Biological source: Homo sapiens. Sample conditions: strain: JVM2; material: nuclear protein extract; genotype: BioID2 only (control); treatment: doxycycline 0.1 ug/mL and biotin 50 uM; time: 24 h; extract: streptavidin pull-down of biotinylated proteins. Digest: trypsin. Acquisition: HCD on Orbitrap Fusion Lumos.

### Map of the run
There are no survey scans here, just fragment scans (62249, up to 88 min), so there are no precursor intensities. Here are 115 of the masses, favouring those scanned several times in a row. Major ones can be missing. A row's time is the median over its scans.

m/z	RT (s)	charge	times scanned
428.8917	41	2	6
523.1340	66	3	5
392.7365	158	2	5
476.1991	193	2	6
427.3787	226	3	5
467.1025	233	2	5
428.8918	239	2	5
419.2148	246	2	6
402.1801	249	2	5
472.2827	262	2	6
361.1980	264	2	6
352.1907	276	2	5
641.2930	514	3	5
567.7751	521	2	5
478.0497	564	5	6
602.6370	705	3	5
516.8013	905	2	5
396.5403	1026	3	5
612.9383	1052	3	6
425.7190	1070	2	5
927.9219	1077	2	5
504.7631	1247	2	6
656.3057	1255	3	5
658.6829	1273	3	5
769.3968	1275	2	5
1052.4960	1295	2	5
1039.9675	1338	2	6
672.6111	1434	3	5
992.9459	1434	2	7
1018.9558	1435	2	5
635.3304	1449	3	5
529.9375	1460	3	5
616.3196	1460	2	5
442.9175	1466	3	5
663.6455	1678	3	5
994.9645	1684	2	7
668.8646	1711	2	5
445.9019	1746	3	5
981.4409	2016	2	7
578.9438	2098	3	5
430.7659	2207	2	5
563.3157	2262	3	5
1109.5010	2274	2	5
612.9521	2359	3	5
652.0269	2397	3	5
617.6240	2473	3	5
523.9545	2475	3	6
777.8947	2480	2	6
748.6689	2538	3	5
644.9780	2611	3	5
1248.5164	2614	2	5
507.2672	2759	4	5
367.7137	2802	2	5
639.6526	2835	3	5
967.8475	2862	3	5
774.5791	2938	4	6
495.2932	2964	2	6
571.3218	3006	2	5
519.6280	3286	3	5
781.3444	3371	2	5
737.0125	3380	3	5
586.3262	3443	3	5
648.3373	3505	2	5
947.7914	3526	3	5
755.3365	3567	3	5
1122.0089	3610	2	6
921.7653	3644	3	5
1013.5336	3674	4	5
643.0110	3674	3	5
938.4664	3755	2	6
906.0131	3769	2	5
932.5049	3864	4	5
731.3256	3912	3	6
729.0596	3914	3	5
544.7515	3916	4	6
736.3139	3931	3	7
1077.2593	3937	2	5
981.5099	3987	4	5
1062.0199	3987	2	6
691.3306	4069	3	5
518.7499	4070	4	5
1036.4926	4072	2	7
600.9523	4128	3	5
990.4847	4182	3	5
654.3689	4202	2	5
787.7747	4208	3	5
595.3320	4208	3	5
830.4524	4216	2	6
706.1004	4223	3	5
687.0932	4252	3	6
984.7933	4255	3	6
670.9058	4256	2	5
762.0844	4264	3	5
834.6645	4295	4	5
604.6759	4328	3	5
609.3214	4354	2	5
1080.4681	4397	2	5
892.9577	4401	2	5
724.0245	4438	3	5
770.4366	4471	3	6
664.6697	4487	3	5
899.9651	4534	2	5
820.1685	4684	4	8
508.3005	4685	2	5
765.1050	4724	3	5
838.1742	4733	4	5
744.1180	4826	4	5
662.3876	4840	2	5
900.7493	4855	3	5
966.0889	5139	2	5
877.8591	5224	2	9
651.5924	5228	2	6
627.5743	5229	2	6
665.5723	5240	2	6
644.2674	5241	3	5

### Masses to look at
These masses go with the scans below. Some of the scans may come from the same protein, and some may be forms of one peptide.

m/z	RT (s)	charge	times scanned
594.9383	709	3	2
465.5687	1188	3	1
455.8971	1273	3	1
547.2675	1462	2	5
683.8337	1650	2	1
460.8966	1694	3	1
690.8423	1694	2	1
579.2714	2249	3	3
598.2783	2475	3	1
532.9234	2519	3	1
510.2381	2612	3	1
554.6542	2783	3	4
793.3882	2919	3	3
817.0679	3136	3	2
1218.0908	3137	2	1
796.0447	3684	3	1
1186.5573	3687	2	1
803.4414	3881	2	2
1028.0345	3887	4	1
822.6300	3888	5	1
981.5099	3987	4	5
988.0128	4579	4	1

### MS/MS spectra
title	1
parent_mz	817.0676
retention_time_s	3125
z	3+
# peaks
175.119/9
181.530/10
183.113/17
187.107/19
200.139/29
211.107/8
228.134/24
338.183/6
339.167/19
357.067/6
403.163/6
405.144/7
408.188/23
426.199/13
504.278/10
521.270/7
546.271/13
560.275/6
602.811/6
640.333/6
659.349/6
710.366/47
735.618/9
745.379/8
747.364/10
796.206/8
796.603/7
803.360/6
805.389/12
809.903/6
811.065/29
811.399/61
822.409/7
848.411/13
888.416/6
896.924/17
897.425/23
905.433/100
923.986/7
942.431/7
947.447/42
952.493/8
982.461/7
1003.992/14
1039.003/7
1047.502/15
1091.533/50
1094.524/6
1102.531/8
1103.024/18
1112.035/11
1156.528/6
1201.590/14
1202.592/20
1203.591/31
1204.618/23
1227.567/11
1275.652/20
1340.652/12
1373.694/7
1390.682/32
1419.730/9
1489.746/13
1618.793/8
Rank 1: no confident match

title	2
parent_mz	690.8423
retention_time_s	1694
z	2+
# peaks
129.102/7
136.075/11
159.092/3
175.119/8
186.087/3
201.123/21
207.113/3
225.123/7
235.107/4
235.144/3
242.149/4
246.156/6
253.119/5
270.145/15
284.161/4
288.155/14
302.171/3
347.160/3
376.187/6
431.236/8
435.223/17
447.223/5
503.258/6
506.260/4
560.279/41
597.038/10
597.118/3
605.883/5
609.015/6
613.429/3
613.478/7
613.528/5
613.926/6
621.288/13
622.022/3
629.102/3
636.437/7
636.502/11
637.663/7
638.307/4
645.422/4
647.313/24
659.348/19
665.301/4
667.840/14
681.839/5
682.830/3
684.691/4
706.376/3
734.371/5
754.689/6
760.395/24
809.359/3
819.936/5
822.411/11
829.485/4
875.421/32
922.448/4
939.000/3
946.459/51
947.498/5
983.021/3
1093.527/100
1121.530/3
Rank 1: SK[Lactyl]FADLSEAANR, probability 0.75
Labelled peaks: y1 at 175.119, int AN at 186.087, int LS at 201.123, b2-H2O at 270.145, b2 at 288.155, y4 at 431.236, b3 at 435.223, int FADL at 447.223, b4 at 506.260, y5 at 560.279, b5 at 621.288, y6 at 647.313, p-H2O^2 at 681.839, a6 at 706.376, b6 at 734.371, y7 at 760.395, y8 at 875.421, y9 at 946.459, y10 at 1093.527

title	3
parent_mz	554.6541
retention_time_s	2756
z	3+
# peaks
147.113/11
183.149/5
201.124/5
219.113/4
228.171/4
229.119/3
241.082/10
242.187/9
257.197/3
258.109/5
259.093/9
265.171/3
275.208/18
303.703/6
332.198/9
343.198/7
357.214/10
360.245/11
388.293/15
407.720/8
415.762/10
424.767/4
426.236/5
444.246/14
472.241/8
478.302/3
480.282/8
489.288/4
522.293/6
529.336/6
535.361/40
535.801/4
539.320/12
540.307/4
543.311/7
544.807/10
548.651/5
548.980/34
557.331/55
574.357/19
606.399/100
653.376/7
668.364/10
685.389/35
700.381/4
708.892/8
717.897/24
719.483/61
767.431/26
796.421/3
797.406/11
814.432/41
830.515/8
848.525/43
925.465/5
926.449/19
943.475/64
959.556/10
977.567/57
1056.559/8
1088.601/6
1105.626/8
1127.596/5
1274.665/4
Rank 1: KVESLQEEIAFLKK, probability 0.99
Labelled peaks: y1 at 147.113, int SL at 201.124, int AF at 219.113, b2 at 228.171, int VE at 229.119, int EE-H2O at 241.082, int LK at 242.187, y2-H2O at 257.197, int QE at 258.109, int EE at 259.093, y2 at 275.208, y5^2 at 303.703, int IAF at 332.198, b6^2 at 343.198, b3 at 357.214, y6^2 at 360.245, y3 at 388.293, b7^2 at 407.720, y7-H2O^2 at 415.762, y7^2 at 424.767, b4-H2O at 426.236, b4 at 444.246, b8^2 at 472.241, y8-H2O^2 at 480.282, y8^2 at 489.288, a5 at 529.336, y4 at 535.361, b5-H2O at 539.320, b5-NH3 at 540.307, y9-NH3^2 at 544.807, p-H2O^3 at 548.651, p-NH3^3 at 548.980, b5 at 557.331, y5 at 606.399, y11^2 at 653.376, b6-NH3 at 668.364, b6 at 685.389, y12-H2O^2 at 708.892, y12^2 at 717.897, y6 at 719.483, y13^2 at 767.431, b7-H2O at 796.421, b7-NH3 at 797.406, b7 at 814.432, y7-H2O at 830.515, y7 at 848.525, b8-H2O at 925.465, b8-NH3 at 926.449, b8 at 943.475, y8-H2O at 959.556, y8 at 977.567, b9 at 1056.559, y9-NH3 at 1088.601, y9 at 1105.626, b10 at 1127.596, b11 at 1274.665

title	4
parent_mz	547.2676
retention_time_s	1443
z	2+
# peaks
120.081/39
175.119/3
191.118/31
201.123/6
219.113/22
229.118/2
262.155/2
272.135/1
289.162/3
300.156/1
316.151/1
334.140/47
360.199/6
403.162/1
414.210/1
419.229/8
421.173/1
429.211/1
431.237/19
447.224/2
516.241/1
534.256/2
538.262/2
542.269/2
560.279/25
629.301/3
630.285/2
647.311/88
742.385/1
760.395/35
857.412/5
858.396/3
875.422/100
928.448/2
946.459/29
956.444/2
Rank 1: FADLSEAANR, probability 0.99
Labelled peaks: imm. F at 120.081, y1 at 175.119, a2 at 191.118, int LS at 201.123, b2 at 219.113, int DL at 229.118, y2-NH3 at 272.135, y2 at 289.162, int ADL at 300.156, int DLS at 316.151, b3 at 334.140, y3 at 360.199, y4-NH3 at 414.210, a4 at 419.229, b4-H2O at 429.211, y4 at 431.237, b4 at 447.224, b5-H2O at 516.241, b5 at 534.256, p-H2O^2 at 538.262, y5-H2O at 542.269, y5 at 560.279, y6-H2O at 629.301, y6-NH3 at 630.285, y6 at 647.311, y7-H2O at 742.385, y7 at 760.395, y8-H2O at 857.412, y8-NH3 at 858.396, y8 at 875.422, y9-H2O at 928.448, y9 at 946.459

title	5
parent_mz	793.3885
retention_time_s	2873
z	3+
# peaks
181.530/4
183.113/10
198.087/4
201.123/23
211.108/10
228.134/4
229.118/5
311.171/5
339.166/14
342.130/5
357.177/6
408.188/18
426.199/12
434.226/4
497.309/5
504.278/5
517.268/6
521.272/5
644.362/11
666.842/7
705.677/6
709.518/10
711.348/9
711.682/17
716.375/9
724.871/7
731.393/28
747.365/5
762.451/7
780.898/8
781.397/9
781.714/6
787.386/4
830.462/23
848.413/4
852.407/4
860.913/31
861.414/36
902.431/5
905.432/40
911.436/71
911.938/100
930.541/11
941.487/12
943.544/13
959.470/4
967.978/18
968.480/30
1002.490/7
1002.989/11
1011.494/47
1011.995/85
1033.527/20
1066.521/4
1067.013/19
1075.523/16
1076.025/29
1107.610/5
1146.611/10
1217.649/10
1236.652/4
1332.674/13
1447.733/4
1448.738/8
Rank 1: Q[Deamidated]VQSLTC[Carbamidomethyl]EVDALKGTNESLER, probability 0.98
Labelled peaks: a2 at 201.123, b2-H2O at 211.108, int VQ at 228.134, b2 at 229.118, b3-H2O at 339.166, b3 at 357.177, b4-H2O at 426.199, y4 at 504.278, y9^2 at 517.268, y12^2 at 666.842, y13^2 at 716.375, y6 at 747.365, y14^2 at 780.898, y14^2 isotope at 781.397, p-H2O^3 at 787.386, y7 at 848.413, y15-NH3^2 at 852.407, y15^2 at 860.913, y15^2 isotope at 861.414, y16-H2O^2 at 902.431, y8 at 905.432, y16^2 at 911.436, y16^2 isotope at 911.938, y17-NH3^2 at 959.470, y17^2 at 967.978, y17^2 isotope at 968.480, y18-H2O^2 at 1002.490, y18-NH3^2 at 1002.989, y18^2 at 1011.494, y18^2 isotope at 1011.995, y9 at 1033.527, y19-H2O^2 at 1066.521, y19-NH3^2 at 1067.013, y19^2 at 1075.523, y19^2 isotope at 1076.025, y10 at 1146.611, y11 at 1217.649, y12 at 1332.674

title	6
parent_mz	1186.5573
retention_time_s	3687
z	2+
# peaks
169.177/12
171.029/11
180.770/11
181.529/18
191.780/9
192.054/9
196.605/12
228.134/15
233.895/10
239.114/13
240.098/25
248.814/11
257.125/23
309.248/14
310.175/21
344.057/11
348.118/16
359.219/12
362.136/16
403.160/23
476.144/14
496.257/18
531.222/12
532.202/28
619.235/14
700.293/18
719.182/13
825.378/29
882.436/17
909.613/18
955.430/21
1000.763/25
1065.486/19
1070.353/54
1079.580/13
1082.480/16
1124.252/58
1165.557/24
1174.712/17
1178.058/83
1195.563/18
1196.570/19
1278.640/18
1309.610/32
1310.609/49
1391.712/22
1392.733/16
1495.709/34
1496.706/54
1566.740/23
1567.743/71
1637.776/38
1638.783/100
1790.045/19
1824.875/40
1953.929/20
Rank 1: QQYESVAAK[Carboxymethyl]NLQEAEEWYK, probability 0.75
Labelled peaks: b2-H2O at 239.114, b2-NH3 at 240.098, b2 at 257.125, y2 at 310.175, b3-NH3 at 403.160, y3 at 496.257, b4-H2O at 531.222, b4-NH3 at 532.202, b5-NH3 at 619.235, y6 at 825.378, y8 at 1082.480, y9 at 1195.563, y9 isotope at 1196.570, y10 at 1309.610, y10 isotope at 1310.609, y11 at 1495.709, y11 isotope at 1496.706, y12 at 1566.740, y13 at 1637.776

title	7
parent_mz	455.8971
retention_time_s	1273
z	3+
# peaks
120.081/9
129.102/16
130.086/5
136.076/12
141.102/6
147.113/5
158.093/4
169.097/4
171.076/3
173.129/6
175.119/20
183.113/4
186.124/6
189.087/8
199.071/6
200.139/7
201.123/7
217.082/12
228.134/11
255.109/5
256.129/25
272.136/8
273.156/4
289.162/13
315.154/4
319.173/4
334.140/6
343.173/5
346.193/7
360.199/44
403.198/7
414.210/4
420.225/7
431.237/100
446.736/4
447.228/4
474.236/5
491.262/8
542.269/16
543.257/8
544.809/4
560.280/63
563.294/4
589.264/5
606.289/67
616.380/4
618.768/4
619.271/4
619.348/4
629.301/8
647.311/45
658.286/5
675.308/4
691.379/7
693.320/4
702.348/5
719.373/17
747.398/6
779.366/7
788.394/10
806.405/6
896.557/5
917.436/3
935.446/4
Rank 1: [Carbamidomethyl]-SKFADLSEAANR, probability 0.40 / SK[Carbamidomethyl]FADLSEAANR, probability 0.30
Labelled peaks (top candidate): imm. F at 120.081, y1-NH3 at 158.093, int LS-CO at 173.129, y1 at 175.119, int LS-H2O at 183.113, int SE-CO at 189.087, int SE-H2O at 199.071, int LS at 201.123, int SE at 217.082, b2-NH3 at 256.129, y2-NH3 at 272.136, b2 at 273.156, y2 at 289.162, y6-H2O^2 at 315.154, int FAD at 334.140, y3-NH3 at 343.173, y3 at 360.199, b3-NH3 at 403.198, y4-NH3 at 414.210, b3 at 420.225, y4 at 431.237, int FADL at 447.228, b4-NH3 at 474.236, b4 at 491.262, y5-H2O at 542.269, y5-NH3 at 543.257, y5 at 560.280, b5-NH3 at 589.264, b5 at 606.289, y6-H2O at 629.301, y6 at 647.311, a6 at 691.379, b6-NH3 at 702.348, b6 at 719.373, b7-H2O at 788.394, b7 at 806.405, b8-H2O at 917.436, b8 at 935.446

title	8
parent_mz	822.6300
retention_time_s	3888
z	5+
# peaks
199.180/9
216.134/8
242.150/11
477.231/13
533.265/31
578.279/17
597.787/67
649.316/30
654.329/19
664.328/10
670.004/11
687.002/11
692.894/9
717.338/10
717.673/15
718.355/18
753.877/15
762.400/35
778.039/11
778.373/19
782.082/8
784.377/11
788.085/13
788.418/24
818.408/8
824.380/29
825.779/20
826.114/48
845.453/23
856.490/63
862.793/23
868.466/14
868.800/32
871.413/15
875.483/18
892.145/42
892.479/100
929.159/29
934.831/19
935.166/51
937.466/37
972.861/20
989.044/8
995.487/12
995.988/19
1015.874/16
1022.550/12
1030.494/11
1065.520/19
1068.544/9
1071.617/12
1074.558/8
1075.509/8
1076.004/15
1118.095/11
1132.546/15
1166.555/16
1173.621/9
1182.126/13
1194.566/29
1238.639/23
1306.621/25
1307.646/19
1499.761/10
Rank 1: K[Carboxymethyl]LHEEEIQELQAQIQEQHVQIDVDVSKPDLTAALR, probability 0.35
Labelled peaks: b8^2 at 533.265, b9^2 at 597.787, b10^2 at 654.329, y13^2 at 692.894, b11^2 at 718.355, b12^2 at 753.877, y21^3 at 788.085, y21^3 isotope at 788.418, b6 at 824.380, y22^3 at 825.779, y22^3 isotope at 826.114, y8 at 856.490, y23^3 at 868.466, y23^3 isotope at 868.800, y24^3 at 892.145, y24^3 isotope at 892.479, y25^3 at 934.831, y25^3 isotope at 935.166, b7 at 937.466, y18^2 at 989.044, b8 at 1065.520, y10 at 1071.617, b9 at 1194.566, b10 at 1307.646

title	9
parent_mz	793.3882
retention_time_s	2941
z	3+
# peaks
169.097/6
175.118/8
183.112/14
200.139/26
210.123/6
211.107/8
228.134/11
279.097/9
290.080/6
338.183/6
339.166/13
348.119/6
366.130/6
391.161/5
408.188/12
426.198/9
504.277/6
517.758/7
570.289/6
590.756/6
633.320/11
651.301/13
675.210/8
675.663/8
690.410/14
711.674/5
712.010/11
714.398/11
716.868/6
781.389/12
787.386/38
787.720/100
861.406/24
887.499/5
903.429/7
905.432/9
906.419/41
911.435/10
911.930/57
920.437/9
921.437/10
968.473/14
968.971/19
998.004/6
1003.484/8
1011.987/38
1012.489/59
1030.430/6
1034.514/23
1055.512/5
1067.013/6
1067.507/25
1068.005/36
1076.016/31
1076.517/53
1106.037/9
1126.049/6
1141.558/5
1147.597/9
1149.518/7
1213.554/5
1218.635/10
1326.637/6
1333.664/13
Rank 1: QVQSLTC[Carbamidomethyl]EVDALKGTN[Deamidated]ESLER, probability 0.95
Labelled peaks: y1 at 175.118, a2 at 200.139, b2-H2O at 210.123, b2-NH3 at 211.107, b2 at 228.134, int C[Carbamidomethyl]E at 290.080, b3-H2O at 338.183, b3-NH3 at 339.166, b4-NH3 at 426.198, y4 at 504.277, y9^2 at 517.758, y5 at 633.320, y13^2 at 716.868, y14^2 at 781.389, p-H2O^3 at 787.386, p-NH3^3 at 787.720, y15^2 at 861.406, y8 at 906.419, y16^2 at 911.930, y17^2 at 968.473, y17^2 isotope at 968.971, y18^2 at 1011.987, y18^2 isotope at 1012.489, y9 at 1034.514, y19-H2O^2 at 1067.013, y19-NH3^2 at 1067.507, y19-NH3^2 isotope at 1068.005, y19^2 at 1076.016, y19^2 isotope at 1076.517, y10 at 1147.597, b11-H2O at 1213.554, y11 at 1218.635, b12-H2O at 1326.637, y12 at 1333.664

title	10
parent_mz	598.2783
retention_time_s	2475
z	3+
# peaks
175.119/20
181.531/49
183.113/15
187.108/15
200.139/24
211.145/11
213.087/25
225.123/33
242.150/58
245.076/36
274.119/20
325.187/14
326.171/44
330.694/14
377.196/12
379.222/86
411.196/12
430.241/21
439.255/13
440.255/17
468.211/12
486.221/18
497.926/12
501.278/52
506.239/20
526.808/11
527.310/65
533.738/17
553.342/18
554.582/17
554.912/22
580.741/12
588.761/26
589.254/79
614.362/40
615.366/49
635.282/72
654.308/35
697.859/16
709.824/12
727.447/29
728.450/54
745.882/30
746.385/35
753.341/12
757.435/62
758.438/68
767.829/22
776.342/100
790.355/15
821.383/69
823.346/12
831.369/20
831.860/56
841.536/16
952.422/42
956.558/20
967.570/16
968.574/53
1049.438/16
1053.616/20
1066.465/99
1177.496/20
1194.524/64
Rank 1: LQDEIQNMK[Carboxymethyl]EEMAR, probability 0.75
Labelled peaks: y1 at 175.119, b2-NH3 at 225.123, b2 at 242.150, int DE at 245.076, y3 at 377.196, y6^2 at 411.196, b4-H2O at 468.211, b4 at 486.221, y4 at 506.239, y8^2 at 533.738, y9-H2O^2 at 588.761, y9-NH3^2 at 589.254, y5 at 635.282, y10^2 at 654.308, y11-H2O^2 at 709.824, y12-NH3^2 at 767.829, y12^2 at 776.342, y6 at 821.383, y13-H2O^2 at 831.369, y13-NH3^2 at 831.860, y7 at 952.422, y8-NH3 at 1049.438, y8 at 1066.465, y9-NH3 at 1177.496, y9 at 1194.524

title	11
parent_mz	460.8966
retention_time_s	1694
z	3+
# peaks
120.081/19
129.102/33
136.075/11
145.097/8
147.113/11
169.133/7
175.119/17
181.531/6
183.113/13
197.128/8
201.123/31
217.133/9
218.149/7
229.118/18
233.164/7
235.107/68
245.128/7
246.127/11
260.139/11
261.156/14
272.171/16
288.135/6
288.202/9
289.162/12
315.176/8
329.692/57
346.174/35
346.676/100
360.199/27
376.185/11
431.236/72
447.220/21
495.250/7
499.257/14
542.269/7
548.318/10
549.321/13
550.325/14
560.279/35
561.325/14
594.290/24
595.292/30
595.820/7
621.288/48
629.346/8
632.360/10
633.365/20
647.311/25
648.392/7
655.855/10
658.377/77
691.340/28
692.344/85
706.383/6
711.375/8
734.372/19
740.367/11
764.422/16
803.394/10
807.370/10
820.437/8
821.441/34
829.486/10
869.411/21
Rank 1: SK[Lactyl]FADLSEAANR, probability 0.45
Labelled peaks: imm. F at 120.081, y1 at 175.119, y2 at 289.162, y3 at 360.199, y4 at 431.236, int FADL at 447.220, y5-H2O at 542.269, y5 at 560.279, b5 at 621.288, y6 at 647.311, b6 at 734.372, b7-H2O at 803.394

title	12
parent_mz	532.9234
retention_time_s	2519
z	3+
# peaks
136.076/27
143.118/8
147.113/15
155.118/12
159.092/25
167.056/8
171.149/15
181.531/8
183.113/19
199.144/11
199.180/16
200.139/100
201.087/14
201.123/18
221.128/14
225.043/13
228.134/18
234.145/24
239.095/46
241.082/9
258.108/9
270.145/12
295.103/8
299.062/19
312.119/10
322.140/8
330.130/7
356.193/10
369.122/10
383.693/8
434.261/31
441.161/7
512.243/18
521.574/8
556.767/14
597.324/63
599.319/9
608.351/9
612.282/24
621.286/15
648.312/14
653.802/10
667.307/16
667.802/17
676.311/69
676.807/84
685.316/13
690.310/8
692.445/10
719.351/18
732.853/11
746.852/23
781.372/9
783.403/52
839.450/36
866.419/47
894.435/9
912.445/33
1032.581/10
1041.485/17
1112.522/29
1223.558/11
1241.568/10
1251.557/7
Rank 1: NLQEAEEWYK[Lactyl]SK, probability 0.75
Labelled peaks: imm. Y at 136.076, y1 at 147.113, imm. W at 159.092, a2 at 200.139, int EA at 201.087, b2 at 228.134, y2 at 234.145, int QE at 258.108, int EAE-H2O at 312.119, int EAE at 330.130, b3 at 356.193, y5-NH3^2 at 383.693, y3 at 434.261, y7-H2O^2 at 512.243, y8^2 at 556.767, y4 at 597.324, y9-H2O^2 at 612.282, y9^2 at 621.286, b6-H2O at 667.307, y10-H2O^2 at 676.311, y10-NH3^2 at 676.807, b6 at 685.316, y11-H2O^2 at 732.853, y5 at 783.403, y6-H2O at 894.435, y6 at 912.445, y7 at 1041.485, y8 at 1112.522, y9-H2O at 1223.558, y9 at 1241.568

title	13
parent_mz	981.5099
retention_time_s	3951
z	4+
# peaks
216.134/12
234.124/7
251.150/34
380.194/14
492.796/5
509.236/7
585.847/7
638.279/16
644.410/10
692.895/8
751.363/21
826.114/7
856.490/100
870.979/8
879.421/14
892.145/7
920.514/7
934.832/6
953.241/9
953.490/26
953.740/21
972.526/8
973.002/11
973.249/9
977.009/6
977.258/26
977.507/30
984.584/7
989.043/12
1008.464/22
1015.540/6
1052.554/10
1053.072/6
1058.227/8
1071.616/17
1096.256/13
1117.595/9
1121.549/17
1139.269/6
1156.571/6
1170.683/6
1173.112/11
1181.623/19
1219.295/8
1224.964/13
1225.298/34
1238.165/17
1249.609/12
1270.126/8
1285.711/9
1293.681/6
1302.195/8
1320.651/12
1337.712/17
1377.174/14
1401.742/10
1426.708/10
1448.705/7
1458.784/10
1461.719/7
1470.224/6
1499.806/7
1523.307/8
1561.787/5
Rank 1: LHEEEIQELQAQIQEQHVQIDVDVSKPDLTAALR, probability 0.99
Labelled peaks: int SK at 216.134, b2 at 251.150, b3 at 380.194, y9^2 at 492.796, b4 at 509.236, y11^2 at 585.847, b5 at 638.279, y6 at 644.410, y13^2 at 692.895, b6 at 751.363, y8 at 856.490, y16^2 at 870.979, b7 at 879.421, y24^3 at 892.145, y17^2 at 920.514, y25^3 at 934.832, y33^4 at 953.241, y33^4 isotope at 953.490, y33^4 2nd isotope at 953.740, y26^3 at 972.526, p-H2O^4 at 977.009, p-NH3^4 at 977.258, p-NH3^4 isotope at 977.507, y9 at 984.584, y18^2 at 989.043, b8 at 1008.464, y27^3 at 1015.540, y19^2 at 1053.072, y28^3 at 1058.227, y10 at 1071.616, y20^2 at 1117.595, b9 at 1121.549, y11 at 1170.683, y21-NH3^2 at 1173.112, y21^2 at 1181.623, y32^3 at 1224.964, y32^3 isotope at 1225.298, y22^2 at 1238.165, b10 at 1249.609, b21^2 at 1270.126, y12 at 1285.711, y23-NH3^2 at 1293.681, y23^2 at 1302.195, b11 at 1320.651, y24^2 at 1337.712, b23^2 at 1377.174, y25^2 at 1401.742, b24^2 at 1426.708, b12 at 1448.705, b25-NH3^2 at 1461.719, b25^2 at 1470.224, y14 at 1499.806, b13 at 1561.787

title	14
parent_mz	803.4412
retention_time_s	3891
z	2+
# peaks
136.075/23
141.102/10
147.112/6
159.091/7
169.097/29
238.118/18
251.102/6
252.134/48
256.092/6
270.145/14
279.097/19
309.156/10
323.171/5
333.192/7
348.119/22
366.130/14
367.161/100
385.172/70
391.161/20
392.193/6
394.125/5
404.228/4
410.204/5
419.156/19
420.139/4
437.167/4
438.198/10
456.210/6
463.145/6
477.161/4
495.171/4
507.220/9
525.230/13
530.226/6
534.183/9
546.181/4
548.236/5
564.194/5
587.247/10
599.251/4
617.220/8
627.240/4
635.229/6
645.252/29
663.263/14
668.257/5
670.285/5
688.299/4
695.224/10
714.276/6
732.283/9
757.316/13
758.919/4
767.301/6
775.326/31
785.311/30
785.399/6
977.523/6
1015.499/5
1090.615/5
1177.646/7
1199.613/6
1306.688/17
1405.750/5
Rank 1: K[Lactyl]VESLQEEIAFLK, probability 0.40
Labelled peaks: y1 at 147.112, y8 at 977.523, b8 at 1015.499, y9 at 1090.615, y10 at 1177.646, b10 at 1199.613, y11 at 1306.688, y12 at 1405.750

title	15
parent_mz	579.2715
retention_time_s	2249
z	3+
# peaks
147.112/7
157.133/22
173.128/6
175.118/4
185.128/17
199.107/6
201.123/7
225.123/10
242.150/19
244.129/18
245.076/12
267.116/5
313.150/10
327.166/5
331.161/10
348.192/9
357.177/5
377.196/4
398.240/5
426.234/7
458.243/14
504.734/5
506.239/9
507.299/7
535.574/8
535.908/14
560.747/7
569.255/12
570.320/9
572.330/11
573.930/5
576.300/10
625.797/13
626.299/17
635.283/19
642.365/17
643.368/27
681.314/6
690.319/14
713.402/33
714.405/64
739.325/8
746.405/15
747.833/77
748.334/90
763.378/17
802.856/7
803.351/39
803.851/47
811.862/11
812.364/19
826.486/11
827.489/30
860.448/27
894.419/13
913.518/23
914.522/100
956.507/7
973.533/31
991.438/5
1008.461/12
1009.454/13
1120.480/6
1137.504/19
Rank 1: LQDEIQ[Deamidated]NMKEEMAR, probability 0.95
Labelled peaks: y1 at 175.118, b2-NH3 at 225.123, b2 at 242.150, b3 at 357.177, y3 at 377.196, y8^2 at 504.734, y4 at 506.239, y9-NH3^2 at 560.747, y9^2 at 569.255, y10^2 at 625.797, y10^2 isotope at 626.299, y5 at 635.283, y11-H2O^2 at 681.314, y11^2 at 690.319, y12-NH3^2 at 739.325, y12^2 at 747.833, y12^2 isotope at 748.334, y6 at 763.378, y13-H2O^2 at 802.856, y13-NH3^2 at 803.351, y13-NH3^2 isotope at 803.851, y13^2 at 811.862, y13^2 isotope at 812.364, y7 at 894.419, y8-NH3 at 991.438, y8 at 1008.461, y9-NH3 at 1120.480, y9 at 1137.504

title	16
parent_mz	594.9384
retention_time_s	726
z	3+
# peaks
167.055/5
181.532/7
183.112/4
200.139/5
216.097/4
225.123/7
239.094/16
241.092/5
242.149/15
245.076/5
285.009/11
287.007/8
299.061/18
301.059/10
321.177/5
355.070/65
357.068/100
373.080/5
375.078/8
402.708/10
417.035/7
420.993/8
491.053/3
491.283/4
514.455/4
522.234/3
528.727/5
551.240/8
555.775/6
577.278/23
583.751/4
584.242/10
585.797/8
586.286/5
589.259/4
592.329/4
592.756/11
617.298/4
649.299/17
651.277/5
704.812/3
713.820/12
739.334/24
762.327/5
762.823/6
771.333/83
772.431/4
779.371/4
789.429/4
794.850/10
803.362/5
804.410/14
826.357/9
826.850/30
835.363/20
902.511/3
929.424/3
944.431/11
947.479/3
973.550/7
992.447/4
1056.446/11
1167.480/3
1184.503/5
Compared with scan 15, the neutral mass is about 47.00 Da heavier. Recurring here: scan 15's b2. Shifted by that mass, divided by the ion's charge: that scan's y9 to 1184.503, y9^2 to 592.756, y10^2 to 649.299, y11^2 to 713.820, y12^2 to 771.333.
Rank 1: LQDEIQNM[Dioxidation]KEEM[Oxidation]AR, probability 0.90
Labelled peaks: b2-NH3 at 225.123, b2 at 242.149, y4 at 522.234, y8^2 at 528.727, y9-H2O^2 at 583.751, y9-NH3^2 at 584.242, p-NH3^3 at 589.259, y9^2 at 592.756, y10-CH4SO^2 at 617.298, y10^2 at 649.299, y5 at 651.277, y11-H2O^2 at 704.812, y11^2 at 713.820, y12-CH4SO^2 at 739.334, y12-H2O^2 at 762.327, y12-NH3^2 at 762.823, y12^2 at 771.333, y6 at 779.371, y13-CH4SO^2 at 803.362, y13-H2O^2 at 826.357, y13-NH3^2 at 826.850, y13^2 at 835.363, y8-CH4SO at 992.447, y8 at 1056.446, y9-NH3 at 1167.480, y9 at 1184.503

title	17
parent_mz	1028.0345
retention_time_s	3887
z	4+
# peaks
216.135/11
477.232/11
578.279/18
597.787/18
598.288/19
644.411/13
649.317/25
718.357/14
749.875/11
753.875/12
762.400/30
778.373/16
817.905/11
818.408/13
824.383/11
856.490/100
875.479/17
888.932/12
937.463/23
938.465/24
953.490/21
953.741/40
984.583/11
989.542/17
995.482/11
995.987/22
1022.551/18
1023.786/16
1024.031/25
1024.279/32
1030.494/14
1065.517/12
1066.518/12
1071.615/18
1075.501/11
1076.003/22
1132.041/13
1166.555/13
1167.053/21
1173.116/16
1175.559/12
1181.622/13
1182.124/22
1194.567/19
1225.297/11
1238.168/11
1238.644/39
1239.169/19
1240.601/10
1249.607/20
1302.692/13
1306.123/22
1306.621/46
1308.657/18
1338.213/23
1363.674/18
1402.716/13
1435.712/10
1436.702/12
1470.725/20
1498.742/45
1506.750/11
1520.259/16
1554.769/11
Rank 1: K[Carboxymethyl]LHEEEIQELQAQIQEQHVQIDVDVSKPDLTAALR, probability 0.35
Labelled peaks: b9^2 at 597.787, b9^2 isotope at 598.288, y6 at 644.411, b11^2 at 718.357, b12^2 at 753.875, b13^2 at 817.905, b13^2 isotope at 818.408, b6 at 824.383, y8 at 856.490, b7 at 937.463, b7 isotope at 938.465, y9 at 984.583, p-NH3^4 at 1023.786, p-NH3^4 isotope at 1024.031, p-NH3^4 2nd isotope at 1024.279, b8 at 1065.517, b8 isotope at 1066.518, y10 at 1071.615, y21-NH3^2 at 1173.116, y21^2 at 1181.622, y21^2 isotope at 1182.124, b9 at 1194.567, y22^2 at 1238.168, b20-NH3^2 at 1240.601, b11 at 1435.712, b12 at 1506.750, b26-NH3^2 at 1554.769

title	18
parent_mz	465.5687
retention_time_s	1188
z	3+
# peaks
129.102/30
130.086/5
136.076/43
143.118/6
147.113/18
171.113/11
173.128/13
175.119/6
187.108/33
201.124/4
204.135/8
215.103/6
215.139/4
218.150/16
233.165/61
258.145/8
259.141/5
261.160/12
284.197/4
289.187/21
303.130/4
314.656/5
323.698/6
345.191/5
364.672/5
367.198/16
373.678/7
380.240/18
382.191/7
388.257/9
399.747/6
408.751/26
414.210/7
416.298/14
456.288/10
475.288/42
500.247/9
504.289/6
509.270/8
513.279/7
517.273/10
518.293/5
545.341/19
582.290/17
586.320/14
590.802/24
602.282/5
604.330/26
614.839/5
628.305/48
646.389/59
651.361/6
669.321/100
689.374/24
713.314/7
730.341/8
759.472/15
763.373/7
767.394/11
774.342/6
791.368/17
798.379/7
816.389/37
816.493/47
Rank 1: DVRQ[Deamidated]QYESVAAK, probability 0.90 / DVRQQ[Deamidated]YESVAAK, probability 0.05
Labelled peaks (top candidate): y1-H2O at 129.102, y1-NH3 at 130.086, imm. Y at 136.076, y1 at 147.113, a2 at 187.108, y2-NH3 at 201.124, b2 at 215.103, y2 at 218.150, int SVA at 258.145, y3 at 289.187, b5^2 at 314.656, y4 at 388.257, int RQ[Deamidated]Q at 414.210, y5 at 475.288, b4 at 500.247, int VRQ[Deamidated]Q at 513.279, y10-NH3^2 at 582.290, y6-H2O at 586.320, y10^2 at 590.802, y6 at 604.330, b5 at 628.305, a6 at 763.373, y7 at 767.394, b6-NH3 at 774.342, b6 at 791.368

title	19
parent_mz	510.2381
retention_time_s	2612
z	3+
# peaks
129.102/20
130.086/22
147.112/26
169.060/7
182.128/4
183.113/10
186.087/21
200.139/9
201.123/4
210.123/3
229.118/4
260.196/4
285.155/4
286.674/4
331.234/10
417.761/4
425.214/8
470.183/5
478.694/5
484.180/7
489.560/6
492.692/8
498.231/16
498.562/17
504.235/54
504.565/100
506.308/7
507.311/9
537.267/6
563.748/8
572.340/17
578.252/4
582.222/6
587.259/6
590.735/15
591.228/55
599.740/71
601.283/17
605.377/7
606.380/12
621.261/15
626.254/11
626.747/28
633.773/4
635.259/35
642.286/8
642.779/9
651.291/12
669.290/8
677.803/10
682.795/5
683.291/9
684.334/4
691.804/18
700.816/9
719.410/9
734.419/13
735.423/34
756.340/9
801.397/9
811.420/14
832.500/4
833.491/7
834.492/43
Rank 1: QVQSLTC[Carbamidomethyl]EVDALK, carrying a calcium ion in place of two protons (+37.947 Da) at an undetermined site, probability 0.90
Labelled peaks: y1-H2O at 129.102, y1-NH3 at 130.086, y1 at 147.112, a2 at 200.139, b2-H2O at 210.123, y2 at 260.196, y3 at 331.234, b4-H2O at 425.214, p-H2O^3 at 504.235, p-NH3^3 at 504.565, y10-H2O^2 at 578.252, y10^2 at 587.259, y11-H2O^2 at 642.286, y11-NH3^2 at 642.779, y11^2 at 651.291, y12^2 at 700.816

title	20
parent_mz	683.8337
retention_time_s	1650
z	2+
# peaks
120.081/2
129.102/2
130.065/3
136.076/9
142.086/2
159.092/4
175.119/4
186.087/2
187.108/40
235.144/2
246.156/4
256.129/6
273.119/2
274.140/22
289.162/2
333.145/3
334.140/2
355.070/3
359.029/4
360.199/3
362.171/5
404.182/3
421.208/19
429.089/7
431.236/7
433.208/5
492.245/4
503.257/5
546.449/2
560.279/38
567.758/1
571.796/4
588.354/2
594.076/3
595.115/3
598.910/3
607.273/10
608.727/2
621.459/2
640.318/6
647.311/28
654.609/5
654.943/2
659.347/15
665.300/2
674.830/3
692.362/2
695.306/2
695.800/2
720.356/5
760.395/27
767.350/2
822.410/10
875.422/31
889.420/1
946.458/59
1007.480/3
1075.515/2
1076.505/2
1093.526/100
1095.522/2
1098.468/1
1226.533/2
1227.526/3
Compared with scan 4, this peptide measures about 273.13 Da heavier. The peaks in common include that scan's y2, y3, y4, y5, y6, y7, y8 and y9. Moved by the same mass: scan 4's b2 to 492.245 (b4 here), b3 to 607.273 (b5 here), b4 to 720.356 (b6 here).
Rank 1: SK[Carboxymethyl]FADLSEAANR, probability 0.75
Labelled peaks: imm. F at 120.081, y1 at 175.119, int AN at 186.087, b2-H2O at 256.129, b2 at 274.140, y2 at 289.162, int FAD at 334.140, y3 at 360.199, b3-NH3 at 404.182, b3 at 421.208, y4 at 431.236, b4 at 492.245, y5 at 560.279, b5 at 607.273, y11^2 at 640.318, y6 at 647.311, p-H2O^2 at 674.830, a6 at 692.362, b6 at 720.356, y7 at 760.395, y8 at 875.422, y9 at 946.458, y10-H2O at 1075.515, y10-NH3 at 1076.505, y10 at 1093.526

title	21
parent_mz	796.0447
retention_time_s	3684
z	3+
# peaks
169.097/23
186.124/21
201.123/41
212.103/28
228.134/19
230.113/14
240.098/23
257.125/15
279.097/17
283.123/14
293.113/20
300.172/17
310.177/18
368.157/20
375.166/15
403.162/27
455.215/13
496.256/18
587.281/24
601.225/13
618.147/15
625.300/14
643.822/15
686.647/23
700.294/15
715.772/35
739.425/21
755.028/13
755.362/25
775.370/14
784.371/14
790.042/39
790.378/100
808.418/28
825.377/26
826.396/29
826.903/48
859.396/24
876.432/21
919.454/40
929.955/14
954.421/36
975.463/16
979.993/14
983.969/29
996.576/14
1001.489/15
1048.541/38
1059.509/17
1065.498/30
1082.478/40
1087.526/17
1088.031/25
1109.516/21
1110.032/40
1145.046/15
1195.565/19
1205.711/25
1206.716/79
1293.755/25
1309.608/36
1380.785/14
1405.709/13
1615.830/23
Rank 1: QQYESVAAK[Lactyl]NLQEAEEWYK, probability 0.55
Labelled peaks: int NL at 228.134, b2-NH3 at 240.098, b2 at 257.125, int YE at 293.113, y2 at 310.177, b3-NH3 at 403.162, y3 at 496.256, b10-H2O^2 at 587.281, y4 at 625.300, b11-H2O^2 at 643.822, y11^2 at 755.362, p-H2O^3 at 790.042, p-NH3^3 at 790.378, y6 at 825.377, y13^2 at 826.396, y13^2 isotope at 826.903, b8-H2O at 859.396, y15^2 at 919.454, y7 at 954.421, y16-NH3^2 at 975.463, y16^2 at 983.969, b9-H2O at 1059.509, y17^2 at 1065.498, y8 at 1082.478, y9 at 1195.565, y10 at 1309.608

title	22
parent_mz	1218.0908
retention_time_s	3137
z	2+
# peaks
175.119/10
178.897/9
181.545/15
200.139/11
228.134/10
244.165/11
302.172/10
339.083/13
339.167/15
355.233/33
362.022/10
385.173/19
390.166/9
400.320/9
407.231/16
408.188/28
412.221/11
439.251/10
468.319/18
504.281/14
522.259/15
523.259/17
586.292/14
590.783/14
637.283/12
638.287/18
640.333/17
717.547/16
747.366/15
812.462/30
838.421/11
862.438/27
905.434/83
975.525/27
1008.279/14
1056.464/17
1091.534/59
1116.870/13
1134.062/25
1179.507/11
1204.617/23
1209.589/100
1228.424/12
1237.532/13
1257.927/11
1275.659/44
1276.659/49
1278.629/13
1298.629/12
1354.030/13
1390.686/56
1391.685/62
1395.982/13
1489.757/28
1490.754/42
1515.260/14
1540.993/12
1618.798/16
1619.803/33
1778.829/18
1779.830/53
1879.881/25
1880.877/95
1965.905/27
Relative to scan 5, this peptide measures about 57.02 Da heavier. The peaks in common include scan 5's y4, y6 and y8.
Rank 1: QVQSLTC[Carbamidomethyl]EVDALK[Carboxymethyl]GTNESLER, probability 0.75
Labelled peaks: y1 at 175.119, a2 at 200.139, b2 at 228.134, int SLT at 302.172, b3-NH3 at 339.167, y4 at 504.281, b6-NH3 at 640.333, y6 at 747.366, y8 at 905.434, y9 at 1091.534, y10 at 1204.617, p-NH3^2 at 1209.589, y11 at 1275.659, y11 isotope at 1276.659, y12 at 1390.686, y12 isotope at 1391.685, y13 at 1489.757, y13 isotope at 1490.754, y14 at 1618.798, y15 at 1778.829, y16 at 1879.881

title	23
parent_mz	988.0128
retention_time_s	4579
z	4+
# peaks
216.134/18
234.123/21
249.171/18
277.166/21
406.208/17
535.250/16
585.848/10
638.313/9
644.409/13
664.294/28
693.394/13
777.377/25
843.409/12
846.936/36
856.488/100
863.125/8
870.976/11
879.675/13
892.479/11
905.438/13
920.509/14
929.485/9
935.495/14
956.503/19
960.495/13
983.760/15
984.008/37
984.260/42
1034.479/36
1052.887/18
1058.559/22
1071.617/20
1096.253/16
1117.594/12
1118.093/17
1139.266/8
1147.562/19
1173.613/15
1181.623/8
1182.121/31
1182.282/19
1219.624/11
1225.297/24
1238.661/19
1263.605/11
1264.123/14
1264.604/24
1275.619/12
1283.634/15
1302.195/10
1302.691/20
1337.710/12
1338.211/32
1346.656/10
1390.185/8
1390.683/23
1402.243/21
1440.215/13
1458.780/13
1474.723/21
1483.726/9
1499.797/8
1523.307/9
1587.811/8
Relative to scan 13, the neutral mass is about 26.01 Da heavier. Shared peaks include scan 13's y11^2, y14, y16^2, y17^2, y20^2, y21^2, y23^2 and y24^2. Shifted by that mass: that scan's b2 to 277.166, b3 to 406.208, b4 to 535.250, b5 to 664.294, b6 to 777.377.
Rank 1: [Delta:H(2)C(2)]-LHEEEIQELQAQIQEQHVQIDVDVSKPDLTAALR, probability 0.75
Labelled peaks: int SK at 216.134, a2 at 249.171, b2 at 277.166, b3 at 406.208, b4 at 535.250, y11^2 at 585.848, b10^2 at 638.313, y6 at 644.409, b5 at 664.294, b6 at 777.377, y8 at 856.488, y16^2 at 870.976, b7 at 905.438, y17^2 at 920.509, p-NH3^4 at 983.760, p-NH3^4 isotope at 984.008, p-NH3^4 2nd isotope at 984.260, b8 at 1034.479, y10 at 1071.617, y20^2 at 1117.594, y20^2 isotope at 1118.093, b9 at 1147.562, y21^2 at 1181.623, b10 at 1275.619, y23^2 at 1302.195, y23^2 isotope at 1302.691, y24^2 at 1337.710, y24^2 isotope at 1338.211, b11 at 1346.656, b23^2 at 1390.185, b23^2 isotope at 1390.683, b12 at 1474.723, y14 at 1499.797, b13 at 1587.811

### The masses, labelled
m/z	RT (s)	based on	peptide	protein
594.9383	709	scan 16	LQDEIQNM[Dioxidation]KEEM[Oxidation]AR	VIM
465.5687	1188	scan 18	DVRQ[Deamidated]QYESVAAK (site uncertain)	VIM
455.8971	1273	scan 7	[Carbamidomethyl]-SKFADLSEAANR (only a guess)	VIM, if the peptide is right
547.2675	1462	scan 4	FADLSEAANR	VIM
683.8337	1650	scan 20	SK[Carboxymethyl]FADLSEAANR (uncertain)	VIM, if the peptide is right
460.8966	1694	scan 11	SK[Lactyl]FADLSEAANR (only a guess)	VIM, if the peptide is right
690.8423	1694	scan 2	SK[Lactyl]FADLSEAANR (uncertain)	VIM, if the peptide is right
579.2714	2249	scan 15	LQDEIQ[Deamidated]NMKEEMAR	VIM
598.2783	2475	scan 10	LQDEIQNMK[Carboxymethyl]EEMAR (uncertain)	VIM, if the peptide is right
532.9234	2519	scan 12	NLQEAEEWYK[Lactyl]SK (uncertain)	VIM (or a close relative), if the peptide is right
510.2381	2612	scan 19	QVQSLTC[Carbamidomethyl]EVDALK + a calcium ion in place of two protons (+37.947 Da) (site open)	VIM
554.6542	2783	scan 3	KVESLQEEIAFLKK	VIM
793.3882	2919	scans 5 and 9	Q[Deamidated]VQSLTC[Carbamidomethyl]EVDALKGTNESLER	VIM
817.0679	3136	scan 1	unlabelled	-
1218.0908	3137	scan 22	QVQSLTC[Carbamidomethyl]EVDALK[Carboxymethyl]GTNESLER (uncertain)	VIM, if the peptide is right
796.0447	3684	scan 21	QQYESVAAK[Lactyl]NLQEAEEWYK (uncertain)	VIM, if the peptide is right
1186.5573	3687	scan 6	QQYESVAAK[Carboxymethyl]NLQEAEEWYK (uncertain)	VIM, if the peptide is right
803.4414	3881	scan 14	K[Lactyl]VESLQEEIAFLK (only a guess)	VIM, if the peptide is right
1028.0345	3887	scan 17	K[Carboxymethyl]LHEEEIQELQAQIQEQHVQIDVDVSKPDLTAALR (only a guess)	VIM, if the peptide is right
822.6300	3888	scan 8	K[Carboxymethyl]LHEEEIQELQAQIQEQHVQIDVDVSKPDLTAALR (only a guess)	VIM, if the peptide is right
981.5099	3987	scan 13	LHEEEIQELQAQIQEQHVQIDVDVSKPDLTAALR	VIM
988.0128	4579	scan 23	[Delta:H(2)C(2)]-LHEEEIQELQAQIQEQHVQIDVDVSKPDLTAALR (uncertain)	VIM, if the peptide is right

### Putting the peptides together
- Scans 3, 4, 5, 9, 13, 15, 16, 18 and 19: 7 peptides of Vimentin (VIM, P08670). These scans cover residues 223-282, 295-304, 322-342 and 365-378 of its 466 residues. Scans 2, 6, 7, 8, 10, 11, 12, 14, 17, 20, 21, 22 and 23 may belong here too.